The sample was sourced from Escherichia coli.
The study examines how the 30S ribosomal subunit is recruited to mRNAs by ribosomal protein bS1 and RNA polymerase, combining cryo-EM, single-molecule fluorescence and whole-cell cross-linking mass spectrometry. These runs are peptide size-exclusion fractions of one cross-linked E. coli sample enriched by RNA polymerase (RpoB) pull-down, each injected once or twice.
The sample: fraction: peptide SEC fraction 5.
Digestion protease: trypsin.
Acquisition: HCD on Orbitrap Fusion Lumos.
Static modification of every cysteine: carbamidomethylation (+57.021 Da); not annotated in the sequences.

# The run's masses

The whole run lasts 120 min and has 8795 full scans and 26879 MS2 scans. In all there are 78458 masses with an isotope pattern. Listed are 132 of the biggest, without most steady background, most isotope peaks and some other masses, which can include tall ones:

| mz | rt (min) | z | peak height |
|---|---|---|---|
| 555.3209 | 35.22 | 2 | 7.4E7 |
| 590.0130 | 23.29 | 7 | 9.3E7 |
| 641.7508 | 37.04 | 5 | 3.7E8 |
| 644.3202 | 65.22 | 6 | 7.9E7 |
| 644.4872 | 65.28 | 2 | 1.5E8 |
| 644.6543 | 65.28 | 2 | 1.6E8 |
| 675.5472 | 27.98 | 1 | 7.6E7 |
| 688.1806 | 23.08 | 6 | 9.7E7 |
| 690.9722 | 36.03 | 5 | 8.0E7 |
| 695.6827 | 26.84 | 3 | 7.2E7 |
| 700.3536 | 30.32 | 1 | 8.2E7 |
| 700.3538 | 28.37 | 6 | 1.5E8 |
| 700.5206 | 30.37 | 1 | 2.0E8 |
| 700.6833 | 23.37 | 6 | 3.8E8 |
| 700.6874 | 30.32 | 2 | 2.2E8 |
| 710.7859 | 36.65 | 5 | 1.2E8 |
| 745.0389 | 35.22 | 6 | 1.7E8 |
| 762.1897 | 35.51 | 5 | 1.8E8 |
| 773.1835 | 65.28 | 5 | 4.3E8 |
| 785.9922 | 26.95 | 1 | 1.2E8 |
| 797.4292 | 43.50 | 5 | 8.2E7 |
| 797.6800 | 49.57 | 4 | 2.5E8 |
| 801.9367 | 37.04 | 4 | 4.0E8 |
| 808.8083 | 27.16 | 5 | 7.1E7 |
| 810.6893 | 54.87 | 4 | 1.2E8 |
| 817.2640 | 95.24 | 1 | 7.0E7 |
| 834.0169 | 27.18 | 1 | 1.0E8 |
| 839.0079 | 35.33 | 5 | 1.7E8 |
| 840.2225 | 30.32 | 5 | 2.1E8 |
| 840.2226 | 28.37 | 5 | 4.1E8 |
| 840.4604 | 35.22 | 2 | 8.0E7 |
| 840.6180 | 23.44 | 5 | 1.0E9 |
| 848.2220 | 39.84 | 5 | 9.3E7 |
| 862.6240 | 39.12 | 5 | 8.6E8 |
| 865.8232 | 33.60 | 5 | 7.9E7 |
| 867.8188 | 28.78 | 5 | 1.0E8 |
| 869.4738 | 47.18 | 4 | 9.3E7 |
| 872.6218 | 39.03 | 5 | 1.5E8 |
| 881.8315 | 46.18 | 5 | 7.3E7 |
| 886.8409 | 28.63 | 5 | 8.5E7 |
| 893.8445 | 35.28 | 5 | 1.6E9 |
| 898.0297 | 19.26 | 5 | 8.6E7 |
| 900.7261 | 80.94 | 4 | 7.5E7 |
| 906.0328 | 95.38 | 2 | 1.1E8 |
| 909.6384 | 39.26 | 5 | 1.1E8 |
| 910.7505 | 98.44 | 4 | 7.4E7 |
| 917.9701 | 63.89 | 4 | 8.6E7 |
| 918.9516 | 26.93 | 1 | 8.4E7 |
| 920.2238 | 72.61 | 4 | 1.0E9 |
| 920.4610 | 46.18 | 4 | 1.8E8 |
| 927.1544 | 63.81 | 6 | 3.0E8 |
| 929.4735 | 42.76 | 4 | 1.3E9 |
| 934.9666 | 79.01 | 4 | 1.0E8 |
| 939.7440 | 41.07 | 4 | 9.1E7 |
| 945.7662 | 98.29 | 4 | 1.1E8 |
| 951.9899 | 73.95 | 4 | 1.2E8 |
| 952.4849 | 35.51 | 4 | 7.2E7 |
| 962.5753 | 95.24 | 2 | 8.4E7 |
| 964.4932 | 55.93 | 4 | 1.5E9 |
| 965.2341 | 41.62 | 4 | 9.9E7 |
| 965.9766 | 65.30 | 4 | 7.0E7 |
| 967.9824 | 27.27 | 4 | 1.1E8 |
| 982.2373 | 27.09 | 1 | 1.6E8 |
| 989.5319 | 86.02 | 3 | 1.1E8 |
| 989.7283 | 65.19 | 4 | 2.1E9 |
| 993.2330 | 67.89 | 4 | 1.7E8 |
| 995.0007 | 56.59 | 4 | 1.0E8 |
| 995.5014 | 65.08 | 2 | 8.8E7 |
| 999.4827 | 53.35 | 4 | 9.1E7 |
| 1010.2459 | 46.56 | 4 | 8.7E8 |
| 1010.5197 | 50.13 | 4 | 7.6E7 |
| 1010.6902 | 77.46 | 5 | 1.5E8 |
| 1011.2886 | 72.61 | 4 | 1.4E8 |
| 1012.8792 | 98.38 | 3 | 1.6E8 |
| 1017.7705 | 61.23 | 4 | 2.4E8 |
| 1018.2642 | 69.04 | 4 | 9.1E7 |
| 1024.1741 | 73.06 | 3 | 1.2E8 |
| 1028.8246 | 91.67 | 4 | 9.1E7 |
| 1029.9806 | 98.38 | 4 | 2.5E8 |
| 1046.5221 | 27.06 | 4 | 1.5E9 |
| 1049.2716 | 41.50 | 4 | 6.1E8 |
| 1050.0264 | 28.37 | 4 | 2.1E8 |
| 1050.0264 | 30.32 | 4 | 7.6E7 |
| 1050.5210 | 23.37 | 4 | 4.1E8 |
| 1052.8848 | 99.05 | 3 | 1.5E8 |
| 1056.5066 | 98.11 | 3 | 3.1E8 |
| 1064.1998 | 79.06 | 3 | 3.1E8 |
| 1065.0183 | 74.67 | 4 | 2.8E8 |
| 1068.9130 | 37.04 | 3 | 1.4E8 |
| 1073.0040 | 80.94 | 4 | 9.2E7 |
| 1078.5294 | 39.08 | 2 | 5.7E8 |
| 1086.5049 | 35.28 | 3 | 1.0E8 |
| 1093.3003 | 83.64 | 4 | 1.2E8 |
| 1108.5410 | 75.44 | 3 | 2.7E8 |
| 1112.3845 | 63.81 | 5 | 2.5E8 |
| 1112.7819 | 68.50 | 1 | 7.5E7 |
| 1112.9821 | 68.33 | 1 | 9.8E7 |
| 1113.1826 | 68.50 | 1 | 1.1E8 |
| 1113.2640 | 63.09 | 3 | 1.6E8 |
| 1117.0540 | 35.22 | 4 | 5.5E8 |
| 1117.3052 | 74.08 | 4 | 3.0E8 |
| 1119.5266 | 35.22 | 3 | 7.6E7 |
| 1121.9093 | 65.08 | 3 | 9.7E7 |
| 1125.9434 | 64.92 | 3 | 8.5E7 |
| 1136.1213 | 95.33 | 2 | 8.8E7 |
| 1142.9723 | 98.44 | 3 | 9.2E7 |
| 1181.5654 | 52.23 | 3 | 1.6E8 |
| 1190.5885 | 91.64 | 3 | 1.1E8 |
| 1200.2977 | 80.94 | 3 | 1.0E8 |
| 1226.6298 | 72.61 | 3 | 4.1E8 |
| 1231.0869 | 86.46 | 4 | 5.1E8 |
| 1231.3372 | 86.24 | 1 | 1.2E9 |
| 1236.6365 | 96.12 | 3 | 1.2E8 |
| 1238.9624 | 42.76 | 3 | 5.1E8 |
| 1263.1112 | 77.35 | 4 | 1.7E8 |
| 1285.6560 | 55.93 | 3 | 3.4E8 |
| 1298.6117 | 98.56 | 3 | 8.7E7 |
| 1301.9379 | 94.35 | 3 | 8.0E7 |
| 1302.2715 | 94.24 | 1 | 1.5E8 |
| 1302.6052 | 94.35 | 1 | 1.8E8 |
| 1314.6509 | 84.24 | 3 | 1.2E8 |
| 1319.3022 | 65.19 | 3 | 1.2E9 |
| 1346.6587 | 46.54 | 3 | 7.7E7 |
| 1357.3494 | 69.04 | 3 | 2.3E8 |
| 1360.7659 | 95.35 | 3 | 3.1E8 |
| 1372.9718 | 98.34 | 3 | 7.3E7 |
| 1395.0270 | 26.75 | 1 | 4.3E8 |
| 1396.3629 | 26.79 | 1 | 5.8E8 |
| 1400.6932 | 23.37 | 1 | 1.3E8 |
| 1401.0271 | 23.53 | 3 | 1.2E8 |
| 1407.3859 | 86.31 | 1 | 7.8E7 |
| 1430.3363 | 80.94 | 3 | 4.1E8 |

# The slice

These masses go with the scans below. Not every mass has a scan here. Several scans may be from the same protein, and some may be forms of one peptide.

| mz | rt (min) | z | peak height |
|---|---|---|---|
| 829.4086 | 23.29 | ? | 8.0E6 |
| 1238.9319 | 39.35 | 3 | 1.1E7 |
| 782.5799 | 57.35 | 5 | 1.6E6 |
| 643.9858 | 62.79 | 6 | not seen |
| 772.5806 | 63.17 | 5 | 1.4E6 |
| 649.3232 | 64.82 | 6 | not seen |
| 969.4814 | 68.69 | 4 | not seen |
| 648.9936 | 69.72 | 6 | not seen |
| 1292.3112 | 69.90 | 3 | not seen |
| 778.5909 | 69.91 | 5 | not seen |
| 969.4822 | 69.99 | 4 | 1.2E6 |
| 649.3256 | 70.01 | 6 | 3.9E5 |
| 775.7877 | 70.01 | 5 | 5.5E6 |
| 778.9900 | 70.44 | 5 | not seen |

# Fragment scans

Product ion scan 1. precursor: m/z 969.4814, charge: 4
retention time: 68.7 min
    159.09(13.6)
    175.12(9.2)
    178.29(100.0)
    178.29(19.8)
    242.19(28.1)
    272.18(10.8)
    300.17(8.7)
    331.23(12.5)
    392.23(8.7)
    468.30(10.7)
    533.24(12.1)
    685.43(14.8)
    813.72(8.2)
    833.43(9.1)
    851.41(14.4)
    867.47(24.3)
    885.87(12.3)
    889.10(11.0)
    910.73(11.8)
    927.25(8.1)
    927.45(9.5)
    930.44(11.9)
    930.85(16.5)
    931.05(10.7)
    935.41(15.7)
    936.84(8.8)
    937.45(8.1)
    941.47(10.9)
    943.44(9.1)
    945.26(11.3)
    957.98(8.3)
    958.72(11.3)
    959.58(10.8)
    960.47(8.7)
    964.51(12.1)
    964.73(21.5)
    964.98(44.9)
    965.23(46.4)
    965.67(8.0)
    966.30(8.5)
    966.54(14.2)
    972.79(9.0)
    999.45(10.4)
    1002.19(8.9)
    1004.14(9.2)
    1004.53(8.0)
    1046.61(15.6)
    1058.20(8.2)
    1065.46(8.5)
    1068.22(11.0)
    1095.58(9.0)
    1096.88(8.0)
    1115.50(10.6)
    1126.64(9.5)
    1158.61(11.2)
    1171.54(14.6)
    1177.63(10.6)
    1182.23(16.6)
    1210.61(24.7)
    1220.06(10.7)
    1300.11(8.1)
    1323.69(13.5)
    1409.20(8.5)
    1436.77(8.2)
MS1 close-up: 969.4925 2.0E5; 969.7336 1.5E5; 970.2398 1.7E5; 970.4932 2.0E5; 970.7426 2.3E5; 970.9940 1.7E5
Identified fragments:
* 331.23 = y3 +ALK
* 468.30 = y4 +H
* 867.47 = y8
* 966.54 = y9 +V
* 1095.58 = y10 +E
* 1210.61 = y11 +D
* 1323.69 = y12 +L
* 1436.77 = y13 +L
* 1002.19 = y26³⁺
* 1068.22 = y28³⁺ +VV
* 1065.46 = b10
* 533.24 = b10²⁺
* 885.87 = b15²⁺
* 935.41 = b16²⁺ +V
* 999.45 = b17²⁺ +K
* 1220.06 = b21²⁺
* 813.72 = b21³⁺
* 851.41 = b22³⁺ +L
* 889.10 = b23³⁺ +L
* 927.45 = b24³⁺ +D
* 1182.23 = b31³⁺
* 242.19 = y2-H2O
* 964.98 = precursor-H2O⁴⁺
* 965.23 = precursor-NH3⁴⁺
* 159.09 = immonium W
Sequences that fit:
1) MSMGHEVVGHWFNEEVKE[+14.0157]NLALLDEVEQAAHALK	very weak
Protein: UPF0231 protein YacL (yacL, P0A8E6), if the peptide is right

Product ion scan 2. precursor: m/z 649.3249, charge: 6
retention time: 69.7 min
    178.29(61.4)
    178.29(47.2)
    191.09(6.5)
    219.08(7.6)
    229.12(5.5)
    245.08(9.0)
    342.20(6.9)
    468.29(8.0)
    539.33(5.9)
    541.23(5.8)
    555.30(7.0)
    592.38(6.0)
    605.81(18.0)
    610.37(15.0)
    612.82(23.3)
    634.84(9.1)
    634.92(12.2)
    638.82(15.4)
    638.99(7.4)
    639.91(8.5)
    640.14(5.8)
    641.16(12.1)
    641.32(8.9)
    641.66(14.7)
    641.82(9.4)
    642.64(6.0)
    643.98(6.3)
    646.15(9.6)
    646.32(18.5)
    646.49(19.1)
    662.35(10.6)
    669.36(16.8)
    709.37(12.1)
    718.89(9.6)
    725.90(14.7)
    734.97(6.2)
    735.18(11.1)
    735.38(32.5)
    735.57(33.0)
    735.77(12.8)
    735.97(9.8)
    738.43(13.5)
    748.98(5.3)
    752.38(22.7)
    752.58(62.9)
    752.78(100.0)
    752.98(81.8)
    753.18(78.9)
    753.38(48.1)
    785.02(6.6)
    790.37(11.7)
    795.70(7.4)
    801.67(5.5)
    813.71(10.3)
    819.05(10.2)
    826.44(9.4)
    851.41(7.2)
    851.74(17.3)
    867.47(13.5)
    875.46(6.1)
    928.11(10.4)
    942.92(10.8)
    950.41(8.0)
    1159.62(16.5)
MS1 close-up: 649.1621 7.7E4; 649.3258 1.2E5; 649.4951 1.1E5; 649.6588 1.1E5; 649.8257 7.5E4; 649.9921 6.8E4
Identified fragments:
* 468.29 = y4
* 539.33 = y5 +A
* 610.37 = y6 +A
* 738.43 = y7 +Q
* 867.47 = y8 +E
* 555.30 = y10²⁺ +E[+14.0157]V
* 612.82 = y11²⁺ +D
* 669.36 = y12²⁺ +L
* 725.90 = y13²⁺ +L
* 826.44 = y22³⁺
* 875.46 = y23³⁺ +F
* 219.08 = b2 +MS
* 541.23 = b10²⁺
* 928.11 = b24³⁺
* 191.09 = a2
* 646.32 = precursor-H2O⁶⁺
* 646.49 = precursor-NH3⁶⁺
Sequences that fit:
1) MSM[+15.9949]GHEVVGHWFNEEVKENLALLDE[+14.0157]VEQAAHALK	very weak
2) MSM[+15.9949]GHEVVGHWFNE[+14.0157]EVKENLALLDEVEQAAHALK	very weak
3) MSM[+15.9949]GHEVVGHWFNEE[+14.0157]VKENLALLDEVEQAAHALK	very weak
Too few site-determining ions to place the modification firmly.
Protein: UPF0231 protein YacL (yacL, P0A8E6), if the peptide is right

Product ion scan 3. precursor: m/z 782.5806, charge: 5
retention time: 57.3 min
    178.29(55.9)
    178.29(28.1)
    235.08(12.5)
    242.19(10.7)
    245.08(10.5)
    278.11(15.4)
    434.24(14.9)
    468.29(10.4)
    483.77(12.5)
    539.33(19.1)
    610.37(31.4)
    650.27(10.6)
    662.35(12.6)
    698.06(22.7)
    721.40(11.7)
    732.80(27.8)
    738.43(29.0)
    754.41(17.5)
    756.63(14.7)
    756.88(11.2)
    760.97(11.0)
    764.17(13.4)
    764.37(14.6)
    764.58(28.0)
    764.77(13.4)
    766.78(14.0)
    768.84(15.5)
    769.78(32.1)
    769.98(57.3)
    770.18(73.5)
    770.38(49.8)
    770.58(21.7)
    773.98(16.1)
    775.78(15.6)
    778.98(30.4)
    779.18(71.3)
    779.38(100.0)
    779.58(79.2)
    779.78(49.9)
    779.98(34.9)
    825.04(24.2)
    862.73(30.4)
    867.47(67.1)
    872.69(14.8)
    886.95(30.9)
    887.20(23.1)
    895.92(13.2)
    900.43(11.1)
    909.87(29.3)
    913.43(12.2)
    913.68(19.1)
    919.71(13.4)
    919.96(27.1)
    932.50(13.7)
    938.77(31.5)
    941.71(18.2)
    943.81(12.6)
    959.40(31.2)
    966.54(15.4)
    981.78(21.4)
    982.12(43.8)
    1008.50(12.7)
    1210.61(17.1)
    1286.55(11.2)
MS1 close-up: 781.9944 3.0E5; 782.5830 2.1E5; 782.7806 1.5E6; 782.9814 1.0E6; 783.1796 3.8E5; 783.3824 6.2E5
Identified fragments:
* 468.29 = y4
* 539.33 = y5 +A
* 610.37 = y6 +A
* 738.43 = y7 +Q
* 867.47 = y8 +E
* 434.24 = y8²⁺
* 966.54 = y9 +V
* 483.77 = y9²⁺
* 1210.61 = y11 +DE
* 662.35 = y12²⁺ +L
* 754.41 = y14²⁺ +AL
* 932.50 = y17²⁺ +ENL
* 235.08 = b2 +M[+15.9949]S
* 650.27 = b11²⁺
* 909.87 = b15²⁺
* 959.40 = b16²⁺ +V
* 825.04 = b21³⁺
* 862.73 = b22³⁺ +L
* 900.43 = b23³⁺ +L
* 938.77 = b24³⁺ +D
* 981.78 = b25³⁺ +E
* 242.19 = y2-H2O
* 721.40 = y7-NH3
* 769.78 = precursor-CH4SO⁵⁺
* 778.98 = precursor-H2O⁵⁺
* 779.18 = precursor-NH3⁵⁺
* 769.98 = precursor-CH4SO⁵⁺ M+1
* 770.18 = precursor-CH4SO⁵⁺ M+2
* 770.38 = precursor-CH4SO⁵⁺ M+3
* 779.38 = precursor-NH3⁵⁺ M+1
* 779.58 = precursor-NH3⁵⁺ M+2
* 779.78 = precursor-NH3⁵⁺ M+3
* 982.12 = b25³⁺ M+1
Sequences that fit:
1) M[+15.9949]SMGHEVVGHW[+31.9898]FNEEVKENLALLDEVEQAAHALK	very weak
2) MSM[+15.9949]GHEVVGHW[+31.9898]FNEEVKENLALLDEVEQAAHALK	very weak
Too few site-determining ions to place the modification firmly.
Protein: UPF0231 protein YacL (yacL, P0A8E6), if the peptide is right

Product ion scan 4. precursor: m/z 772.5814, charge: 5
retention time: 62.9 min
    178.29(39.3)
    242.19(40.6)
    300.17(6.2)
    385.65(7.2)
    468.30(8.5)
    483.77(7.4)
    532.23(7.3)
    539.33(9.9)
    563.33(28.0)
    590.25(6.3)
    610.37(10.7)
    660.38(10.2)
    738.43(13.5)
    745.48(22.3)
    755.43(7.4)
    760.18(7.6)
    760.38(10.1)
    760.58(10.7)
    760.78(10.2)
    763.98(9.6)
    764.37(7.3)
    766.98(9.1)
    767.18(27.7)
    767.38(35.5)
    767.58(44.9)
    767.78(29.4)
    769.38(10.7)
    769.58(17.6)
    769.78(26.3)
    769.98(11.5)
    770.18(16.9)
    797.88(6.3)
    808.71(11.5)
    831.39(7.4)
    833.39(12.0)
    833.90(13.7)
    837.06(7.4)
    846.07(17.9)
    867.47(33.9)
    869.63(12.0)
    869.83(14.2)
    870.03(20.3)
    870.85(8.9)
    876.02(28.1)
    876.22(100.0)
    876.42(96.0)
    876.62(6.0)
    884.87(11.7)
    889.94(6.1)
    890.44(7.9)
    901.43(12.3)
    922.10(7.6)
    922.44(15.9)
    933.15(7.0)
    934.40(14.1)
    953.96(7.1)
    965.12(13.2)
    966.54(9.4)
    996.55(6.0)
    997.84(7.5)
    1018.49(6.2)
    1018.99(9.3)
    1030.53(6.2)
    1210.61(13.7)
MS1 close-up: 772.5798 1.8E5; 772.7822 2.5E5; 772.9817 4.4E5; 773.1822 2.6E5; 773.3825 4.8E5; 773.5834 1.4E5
Identified fragments:
* 468.30 = y4
* 539.33 = y5 +A
* 610.37 = y6 +A
* 738.43 = y7 +Q
* 867.47 = y8 +E
* 966.54 = y9 +V
* 483.77 = y9²⁺
* 1210.61 = y11 +DE
* 996.55 = y18²⁺
* 1030.53 = y27³⁺
* 385.65 = b7²⁺
* 532.23 = b10²⁺ +VGH
* 884.87 = b15²⁺
* 590.25 = b15³⁺
* 934.40 = b16²⁺ +V
* 846.07 = b22³⁺
* 922.10 = b24³⁺ +LD
* 965.12 = b25³⁺ +E
* 242.19 = y2-H2O
* 922.44 = b24³⁺ M+1
Sequences that fit:
1) MS[-18.0106]M[+15.9949]GHEVVGHWFNEEVKENLALLDEVEQAAHALK	very weak
2) M[+15.9949]S[-18.0106]MGHEVVGHWFNEEVKENLALLDEVEQAAHALK	very weak
3) M[+15.9949]SMGHE[-18.0106]VVGHWFNEEVKENLALLDEVEQAAHALK	very weak
Too few site-determining ions to place the modification firmly.
Protein: UPF0231 protein YacL (yacL, P0A8E6), if the peptide is right

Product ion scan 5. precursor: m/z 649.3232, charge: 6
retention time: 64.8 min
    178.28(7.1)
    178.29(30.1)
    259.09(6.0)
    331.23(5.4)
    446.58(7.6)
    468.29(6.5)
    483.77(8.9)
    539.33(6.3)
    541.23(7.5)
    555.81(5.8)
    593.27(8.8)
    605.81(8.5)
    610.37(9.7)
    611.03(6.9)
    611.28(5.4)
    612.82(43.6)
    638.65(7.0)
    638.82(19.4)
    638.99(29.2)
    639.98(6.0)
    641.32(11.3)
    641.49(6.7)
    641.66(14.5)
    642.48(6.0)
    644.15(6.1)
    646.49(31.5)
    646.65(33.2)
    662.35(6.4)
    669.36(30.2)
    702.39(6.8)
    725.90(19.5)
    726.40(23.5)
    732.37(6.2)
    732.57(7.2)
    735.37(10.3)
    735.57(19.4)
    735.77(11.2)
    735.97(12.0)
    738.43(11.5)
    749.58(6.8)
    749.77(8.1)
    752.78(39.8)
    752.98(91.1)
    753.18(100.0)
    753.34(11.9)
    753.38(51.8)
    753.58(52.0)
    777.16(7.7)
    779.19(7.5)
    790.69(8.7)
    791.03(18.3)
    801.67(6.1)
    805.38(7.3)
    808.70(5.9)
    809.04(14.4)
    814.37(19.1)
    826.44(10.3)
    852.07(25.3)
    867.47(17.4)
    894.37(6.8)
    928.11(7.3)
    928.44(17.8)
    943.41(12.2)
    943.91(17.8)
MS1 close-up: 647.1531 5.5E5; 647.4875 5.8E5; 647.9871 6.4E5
Identified fragments:
* 331.23 = y3 +ALK
* 468.29 = y4 +H
* 539.33 = y5 +A
* 610.37 = y6 +A
* 738.43 = y7 +Q
* 867.47 = y8 +E
* 483.77 = y9²⁺ +V
* 612.82 = y11²⁺ +DE[+14.0157]
* 669.36 = y12²⁺ +L
* 446.58 = y12³⁺
* 725.90 = y13²⁺ +L
* 702.39 = y19³⁺
* 826.44 = y22³⁺ +NEE
* 541.23 = b10²⁺
* 943.41 = b16²⁺
* 790.69 = b20³⁺
* 814.37 = b21³⁺ +A
* 852.07 = b22³⁺ +L
* 928.11 = b24³⁺ +LD
* 638.65 = precursor-CH4SO⁶⁺
* 646.49 = precursor-NH3⁶⁺
* 638.82 = precursor-CH4SO⁶⁺ M+1
* 638.99 = precursor-CH4SO⁶⁺ M+2
* 646.65 = precursor-NH3⁶⁺ M+1
* 726.40 = y13²⁺ M+1
* 791.03 = b20³⁺ M+1
* 928.44 = b24³⁺ M+1
* 943.91 = b16²⁺ M+1
Sequences that fit:
1) MSM[+15.9949]GHEVVGHWFNEEVKENLALLDE[+14.0157]VEQAAHALK	very weak
2) M[+15.9949]SMGHEVVGHWFNEEVKENLALLDE[+14.0157]VEQAAHALK	very weak
Too few site-determining ions to place the modification firmly.
Protein: UPF0231 protein YacL (yacL, P0A8E6), if the peptide is right

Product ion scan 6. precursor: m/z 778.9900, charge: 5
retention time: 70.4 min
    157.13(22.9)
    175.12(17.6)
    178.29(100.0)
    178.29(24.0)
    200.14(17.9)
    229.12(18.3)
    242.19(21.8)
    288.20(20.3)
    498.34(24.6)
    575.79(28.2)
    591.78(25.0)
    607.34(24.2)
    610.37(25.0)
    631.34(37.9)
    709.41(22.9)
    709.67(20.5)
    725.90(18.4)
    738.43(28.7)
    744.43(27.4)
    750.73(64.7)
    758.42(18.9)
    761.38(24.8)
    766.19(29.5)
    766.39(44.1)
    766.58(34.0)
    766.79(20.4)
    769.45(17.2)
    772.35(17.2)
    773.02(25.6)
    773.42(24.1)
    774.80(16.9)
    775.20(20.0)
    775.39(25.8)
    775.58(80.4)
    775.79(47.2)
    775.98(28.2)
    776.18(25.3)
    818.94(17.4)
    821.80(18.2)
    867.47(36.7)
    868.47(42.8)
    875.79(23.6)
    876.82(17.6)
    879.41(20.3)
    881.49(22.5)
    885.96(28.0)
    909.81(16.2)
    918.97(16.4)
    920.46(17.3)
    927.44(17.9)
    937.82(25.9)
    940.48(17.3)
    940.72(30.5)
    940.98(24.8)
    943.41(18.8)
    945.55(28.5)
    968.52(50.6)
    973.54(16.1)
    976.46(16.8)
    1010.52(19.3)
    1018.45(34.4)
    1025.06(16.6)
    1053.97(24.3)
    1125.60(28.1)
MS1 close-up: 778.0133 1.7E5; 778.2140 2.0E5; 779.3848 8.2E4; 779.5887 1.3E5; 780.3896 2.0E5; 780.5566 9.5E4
Identified fragments:
* 610.37 = y6
* 738.43 = y7 +Q
* 881.49 = y8 +E[+14.0157]
* 725.90 = y13²⁺
* 943.41 = b16²⁺
* 242.19 = y2-H2O
* 766.19 = precursor-CH4SO⁵⁺
* 775.39 = precursor-H2O⁵⁺
* 775.58 = precursor-NH3⁵⁺
* 766.39 = precursor-CH4SO⁵⁺ M+1
* 766.58 = precursor-CH4SO⁵⁺ M+2
* 766.79 = precursor-CH4SO⁵⁺ M+3
* 775.79 = precursor-NH3⁵⁺ M+1
* 775.98 = precursor-NH3⁵⁺ M+2
* 776.18 = precursor-NH3⁵⁺ M+3
Sequences that fit:
1) MSM[+15.9949]GHEVVGHWFNEEVKENLALLDEVE[+14.0157]QAAHALK	very weak
2) M[+15.9949]SMGHEVVGHWFNEEVKENLALLDE[+14.0157]VEQAAHALK	very weak
3) M[+15.9949]SMGHEVVGHWFNEEVKENLALLDEVE[+14.0157]QAAHALK	very weak
Too few site-determining ions to place the modification firmly.
Protein: UPF0231 protein YacL (yacL, P0A8E6), if the peptide is right

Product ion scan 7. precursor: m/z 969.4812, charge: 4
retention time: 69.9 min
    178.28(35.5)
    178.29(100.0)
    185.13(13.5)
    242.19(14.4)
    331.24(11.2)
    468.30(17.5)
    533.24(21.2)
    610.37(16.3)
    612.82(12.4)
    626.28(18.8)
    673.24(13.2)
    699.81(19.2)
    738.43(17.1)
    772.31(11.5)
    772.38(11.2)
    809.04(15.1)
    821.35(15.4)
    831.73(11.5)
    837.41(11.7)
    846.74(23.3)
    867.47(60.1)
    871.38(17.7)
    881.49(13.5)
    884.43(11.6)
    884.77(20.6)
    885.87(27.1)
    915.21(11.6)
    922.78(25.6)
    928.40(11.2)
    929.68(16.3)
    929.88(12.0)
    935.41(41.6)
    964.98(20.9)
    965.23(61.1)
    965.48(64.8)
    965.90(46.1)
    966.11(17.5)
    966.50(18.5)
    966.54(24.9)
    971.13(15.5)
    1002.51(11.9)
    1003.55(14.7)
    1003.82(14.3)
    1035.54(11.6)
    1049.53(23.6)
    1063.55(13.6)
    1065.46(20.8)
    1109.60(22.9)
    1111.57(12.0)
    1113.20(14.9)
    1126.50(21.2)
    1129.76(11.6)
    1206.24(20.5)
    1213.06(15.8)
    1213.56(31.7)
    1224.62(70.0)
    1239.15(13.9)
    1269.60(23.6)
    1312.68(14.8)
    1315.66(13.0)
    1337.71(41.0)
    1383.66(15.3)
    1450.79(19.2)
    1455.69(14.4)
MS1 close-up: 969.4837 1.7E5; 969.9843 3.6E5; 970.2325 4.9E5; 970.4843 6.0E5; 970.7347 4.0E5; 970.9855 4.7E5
Identified fragments:
* 331.24 = y3 +ALK
* 468.30 = y4 +H
* 610.37 = y6 +AA
* 738.43 = y7 +Q
* 867.47 = y8 +E
* 966.54 = y9 +V
* 1109.60 = y10 +E[+14.0157]
* 1224.62 = y11 +D
* 612.82 = y11²⁺
* 1337.71 = y12 +L
* 1450.79 = y13 +L
* 1003.55 = y18²⁺
* 1239.15 = y22²⁺
* 1312.68 = y23²⁺ +F
* 673.24 = b6
* 772.31 = b7 +V
* 871.38 = b8 +V
* 928.40 = b9 +G
* 1065.46 = b10 +H
* 533.24 = b10²⁺
* 626.28 = b11²⁺ +W
* 699.81 = b12²⁺ +F
* 821.35 = b14²⁺ +NE
* 885.87 = b15²⁺ +E
* 935.41 = b16²⁺ +V
* 1213.06 = b21²⁺
* 809.04 = b21³⁺
* 1269.60 = b22²⁺ +L
* 846.74 = b22³⁺
* 884.43 = b23³⁺ +L
* 1383.66 = b24²⁺ +D
* 922.78 = b24³⁺
* 242.19 = y2-H2O
* 964.98 = precursor-H2O⁴⁺
* 965.23 = precursor-NH3⁴⁺
* 185.13 = LA internal
* 884.77 = b23³⁺ M+1
* 965.48 = precursor-NH3⁴⁺ M+1
* 1213.56 = b21²⁺ M+1
Sequences that fit:
1) MSMGHEVVGHWFNEEVKENLALLDE[+14.0157]VEQAAHALK	strong
Protein: UPF0231 protein YacL (yacL, P0A8E6)

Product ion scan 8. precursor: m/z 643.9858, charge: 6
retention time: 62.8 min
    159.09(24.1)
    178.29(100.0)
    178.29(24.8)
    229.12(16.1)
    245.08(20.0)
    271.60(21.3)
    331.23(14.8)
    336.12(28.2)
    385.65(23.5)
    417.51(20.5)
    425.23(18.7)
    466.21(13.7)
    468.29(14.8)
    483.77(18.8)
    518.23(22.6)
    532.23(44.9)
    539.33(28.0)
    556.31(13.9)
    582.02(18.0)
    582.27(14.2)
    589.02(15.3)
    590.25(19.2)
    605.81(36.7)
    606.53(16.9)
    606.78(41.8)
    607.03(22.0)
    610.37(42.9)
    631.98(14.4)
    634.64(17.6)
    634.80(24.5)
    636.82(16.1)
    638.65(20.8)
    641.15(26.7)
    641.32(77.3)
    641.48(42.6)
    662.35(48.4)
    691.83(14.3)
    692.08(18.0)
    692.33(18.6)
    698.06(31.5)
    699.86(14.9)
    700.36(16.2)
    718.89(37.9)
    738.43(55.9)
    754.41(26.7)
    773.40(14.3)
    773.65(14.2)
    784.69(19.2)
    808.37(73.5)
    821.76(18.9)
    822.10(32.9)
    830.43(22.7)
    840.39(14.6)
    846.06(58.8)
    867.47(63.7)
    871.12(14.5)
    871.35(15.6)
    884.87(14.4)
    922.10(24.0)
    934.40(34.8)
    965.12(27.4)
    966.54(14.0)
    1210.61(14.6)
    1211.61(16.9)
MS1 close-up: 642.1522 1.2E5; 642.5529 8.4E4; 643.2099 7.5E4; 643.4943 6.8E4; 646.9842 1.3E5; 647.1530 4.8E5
Identified fragments:
* 331.23 = y3 +ALK
* 468.29 = y4 +H
* 539.33 = y5 +A
* 610.37 = y6 +A
* 738.43 = y7 +Q
* 867.47 = y8 +E
* 966.54 = y9 +V
* 483.77 = y9²⁺
* 1210.61 = y11 +DE
* 605.81 = y11²⁺
* 662.35 = y12²⁺ +L
* 718.89 = y13²⁺ +L
* 754.41 = y14²⁺ +A
* 821.76 = y22³⁺
* 271.60 = b5²⁺
* 336.12 = b6²⁺ +E
* 385.65 = b7²⁺ +V
* 532.23 = b10²⁺ +VGH
* 466.21 = b12³⁺ +WF
* 884.87 = b15²⁺ +NEE
* 590.25 = b15³⁺
* 934.40 = b16²⁺ +V
* 784.69 = b20³⁺
* 808.37 = b21³⁺ +A
* 846.06 = b22³⁺ +L
* 922.10 = b24³⁺ +LD
* 965.12 = b25³⁺ +E
* 425.23 = y8-H2O²⁺
* 641.15 = precursor-NH3⁶⁺
* 229.12 = EV internal
* 245.08 = DE internal
* 159.09 = immonium W
* 641.32 = precursor-NH3⁶⁺ M+1
* 641.48 = precursor-NH3⁶⁺ M+2
* 822.10 = y22³⁺ M+1
* 1211.61 = y11 M+1
Sequences that fit:
1) M[+15.9949]S[-18.0106]MGHEVVGHWFNEEVKENLALLDEVEQAAHALK	very weak
2) MS[-18.0106]M[+15.9949]GHEVVGHWFNEEVKENLALLDEVEQAAHALK	very weak
3) M[+15.9949]SMGHE[-18.0106]VVGHWFNEEVKENLALLDEVEQAAHALK	very weak
Too few site-determining ions to place the modification firmly.
Protein: UPF0231 protein YacL (yacL, P0A8E6)

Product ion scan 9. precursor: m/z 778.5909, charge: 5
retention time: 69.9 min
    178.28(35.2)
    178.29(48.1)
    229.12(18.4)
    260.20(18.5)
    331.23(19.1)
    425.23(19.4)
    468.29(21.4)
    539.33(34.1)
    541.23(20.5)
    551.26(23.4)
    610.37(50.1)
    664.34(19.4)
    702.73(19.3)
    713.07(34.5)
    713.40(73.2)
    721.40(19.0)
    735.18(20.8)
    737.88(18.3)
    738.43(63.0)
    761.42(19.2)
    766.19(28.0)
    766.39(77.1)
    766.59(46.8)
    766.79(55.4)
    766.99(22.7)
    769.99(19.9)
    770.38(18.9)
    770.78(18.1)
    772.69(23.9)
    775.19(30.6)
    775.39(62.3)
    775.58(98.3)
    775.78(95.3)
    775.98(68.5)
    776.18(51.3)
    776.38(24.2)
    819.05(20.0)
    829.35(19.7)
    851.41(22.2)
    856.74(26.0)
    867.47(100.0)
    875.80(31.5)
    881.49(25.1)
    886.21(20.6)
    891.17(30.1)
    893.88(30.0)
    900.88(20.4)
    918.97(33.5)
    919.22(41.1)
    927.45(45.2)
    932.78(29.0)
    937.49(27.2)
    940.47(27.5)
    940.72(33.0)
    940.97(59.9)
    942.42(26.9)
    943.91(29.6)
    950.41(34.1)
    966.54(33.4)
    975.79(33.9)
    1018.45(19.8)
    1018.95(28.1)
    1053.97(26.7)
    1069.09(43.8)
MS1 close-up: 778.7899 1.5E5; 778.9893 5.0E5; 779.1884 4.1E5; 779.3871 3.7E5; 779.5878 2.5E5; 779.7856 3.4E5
Identified fragments: no assignments
Sequences that fit: not identified

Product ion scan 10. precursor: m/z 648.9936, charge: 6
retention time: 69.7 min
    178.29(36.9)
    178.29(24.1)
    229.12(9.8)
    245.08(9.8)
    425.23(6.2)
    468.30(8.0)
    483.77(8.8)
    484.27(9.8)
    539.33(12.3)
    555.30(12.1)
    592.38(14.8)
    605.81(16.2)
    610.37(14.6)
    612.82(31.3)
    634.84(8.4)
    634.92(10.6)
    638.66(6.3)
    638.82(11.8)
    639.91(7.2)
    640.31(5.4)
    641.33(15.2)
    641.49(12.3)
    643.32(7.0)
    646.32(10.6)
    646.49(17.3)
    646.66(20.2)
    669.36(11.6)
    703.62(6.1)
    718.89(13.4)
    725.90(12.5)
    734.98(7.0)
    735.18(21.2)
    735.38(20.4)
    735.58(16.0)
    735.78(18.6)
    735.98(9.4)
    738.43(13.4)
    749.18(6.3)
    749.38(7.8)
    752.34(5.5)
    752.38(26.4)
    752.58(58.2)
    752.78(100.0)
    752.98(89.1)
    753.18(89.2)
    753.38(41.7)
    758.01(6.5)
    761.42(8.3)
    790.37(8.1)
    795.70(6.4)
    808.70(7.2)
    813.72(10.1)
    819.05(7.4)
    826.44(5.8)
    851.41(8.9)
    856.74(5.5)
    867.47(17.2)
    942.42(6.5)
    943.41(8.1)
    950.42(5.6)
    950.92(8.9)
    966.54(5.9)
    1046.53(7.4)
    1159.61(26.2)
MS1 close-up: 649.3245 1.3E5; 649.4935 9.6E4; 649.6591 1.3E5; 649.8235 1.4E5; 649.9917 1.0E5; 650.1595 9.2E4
Identified fragments:
* 468.30 = y4
* 539.33 = y5 +A
* 610.37 = y6 +A
* 738.43 = y7 +Q
* 867.47 = y8 +E
* 966.54 = y9 +V
* 483.77 = y9²⁺
* 555.30 = y10²⁺ +E[+14.0157]
* 612.82 = y11²⁺ +D
* 669.36 = y12²⁺ +L
* 725.90 = y13²⁺ +L
* 484.27 = y13³⁺
* 761.42 = y14²⁺ +A
* 826.44 = y22³⁺
* 942.42 = b9
* 752.34 = b19³⁺
* 813.72 = b21³⁺ +LA
* 851.41 = b22³⁺ +L
* 425.23 = y8-H2O²⁺
Sequences that fit:
1) MSMGHE[+14.0157]VVGHWFNEEVKENLALLDE[+14.0157]VEQAAHALK	very weak
2) MSMGHEVVGHWFNE[+14.0157]EVKENLALLDE[+14.0157]VEQAAHALK	very weak
3) MSMGHEVVGHWFNEE[+14.0157]VKENLALLDE[+14.0157]VEQAAHALK	very weak
Too few site-determining ions to place the modification firmly.
Protein: UPF0231 protein YacL (yacL, P0A8E6), if the peptide is right

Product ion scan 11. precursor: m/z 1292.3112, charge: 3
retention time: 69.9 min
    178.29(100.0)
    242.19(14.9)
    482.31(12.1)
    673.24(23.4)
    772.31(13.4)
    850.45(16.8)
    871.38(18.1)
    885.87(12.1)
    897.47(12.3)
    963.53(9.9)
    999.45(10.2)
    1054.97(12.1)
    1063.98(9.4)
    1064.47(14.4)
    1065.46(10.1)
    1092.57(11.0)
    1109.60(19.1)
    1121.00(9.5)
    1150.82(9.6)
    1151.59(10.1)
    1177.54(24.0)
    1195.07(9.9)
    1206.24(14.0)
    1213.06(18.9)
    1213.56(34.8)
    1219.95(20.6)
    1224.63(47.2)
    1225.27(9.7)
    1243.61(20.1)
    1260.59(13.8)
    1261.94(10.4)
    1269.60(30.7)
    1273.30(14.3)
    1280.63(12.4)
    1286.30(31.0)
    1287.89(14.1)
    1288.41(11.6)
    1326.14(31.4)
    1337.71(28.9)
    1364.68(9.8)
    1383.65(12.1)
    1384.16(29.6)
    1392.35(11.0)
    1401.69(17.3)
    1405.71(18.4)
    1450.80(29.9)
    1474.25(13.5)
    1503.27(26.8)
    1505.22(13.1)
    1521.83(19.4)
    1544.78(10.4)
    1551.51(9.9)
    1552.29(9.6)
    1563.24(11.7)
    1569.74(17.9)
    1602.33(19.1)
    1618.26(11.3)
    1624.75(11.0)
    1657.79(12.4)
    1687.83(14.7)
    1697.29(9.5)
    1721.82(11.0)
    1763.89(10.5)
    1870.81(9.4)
Same neutral mass and time as scan 7, whose b15²⁺, b21²⁺, b22²⁺, b24²⁺, y10, y11, y12 and y13 recur. So it is probably the same peptide, though this scan can't settle it alone.
Identified fragments: no assignments
Sequences that fit: unidentified

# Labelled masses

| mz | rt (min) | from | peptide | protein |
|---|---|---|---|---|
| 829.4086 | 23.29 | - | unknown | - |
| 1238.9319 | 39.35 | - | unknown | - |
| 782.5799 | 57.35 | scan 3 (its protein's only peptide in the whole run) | M[+15.9949]SMGHEVVGHW[+31.9898]FNEEVKENLALLDEVEQAAHALK (only a guess) | yacL, if the peptide is right (rests on one peptide) |
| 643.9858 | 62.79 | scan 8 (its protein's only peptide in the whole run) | M[+15.9949]S[-18.0106]MGHEVVGHWFNEEVKENLALLDEVEQAAHALK (site uncertain) | yacL (rests on one peptide) |
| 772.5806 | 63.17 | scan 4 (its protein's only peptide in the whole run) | MS[-18.0106]M[+15.9949]GHEVVGHWFNEEVKENLALLDEVEQAAHALK (only a guess) | yacL, if the peptide is right (rests on one peptide) |
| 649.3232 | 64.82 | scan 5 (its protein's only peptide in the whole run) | MSM[+15.9949]GHEVVGHWFNEEVKENLALLDE[+14.0157]VEQAAHALK (only a guess) | yacL, if the peptide is right (rests on one peptide) |
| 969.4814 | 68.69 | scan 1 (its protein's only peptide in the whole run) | MSMGHEVVGHWFNEEVKE[+14.0157]NLALLDEVEQAAHALK (only a guess) | yacL, if the peptide is right (rests on one peptide) |
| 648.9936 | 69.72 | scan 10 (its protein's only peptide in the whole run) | MSMGHE[+14.0157]VVGHWFNEEVKENLALLDE[+14.0157]VEQAAHALK (only a guess) | yacL, if the peptide is right (rests on one peptide) |
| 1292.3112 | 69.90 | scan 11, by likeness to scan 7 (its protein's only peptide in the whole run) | MSMGHEVVGHWFNEEVKENLALLDE[+14.0157]VEQAAHALK | yacL (rests on one peptide) |
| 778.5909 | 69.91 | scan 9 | unknown | - |
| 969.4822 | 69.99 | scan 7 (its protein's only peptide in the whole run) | MSMGHEVVGHWFNEEVKENLALLDE[+14.0157]VEQAAHALK | yacL (rests on one peptide) |
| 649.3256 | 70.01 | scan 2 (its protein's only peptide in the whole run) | MSM[+15.9949]GHEVVGHWFNEEVKENLALLDE[+14.0157]VEQAAHALK (only a guess) | yacL, if the peptide is right (rests on one peptide) |
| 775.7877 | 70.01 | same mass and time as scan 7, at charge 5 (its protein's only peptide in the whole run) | MSMGHEVVGHWFNEEVKENLALLDE[+14.0157]VEQAAHALK | yacL (rests on one peptide) |
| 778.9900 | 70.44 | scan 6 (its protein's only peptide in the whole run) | MSM[+15.9949]GHEVVGHWFNEEVKENLALLDEVE[+14.0157]QAAHALK (only a guess) | yacL, if the peptide is right (rests on one peptide) |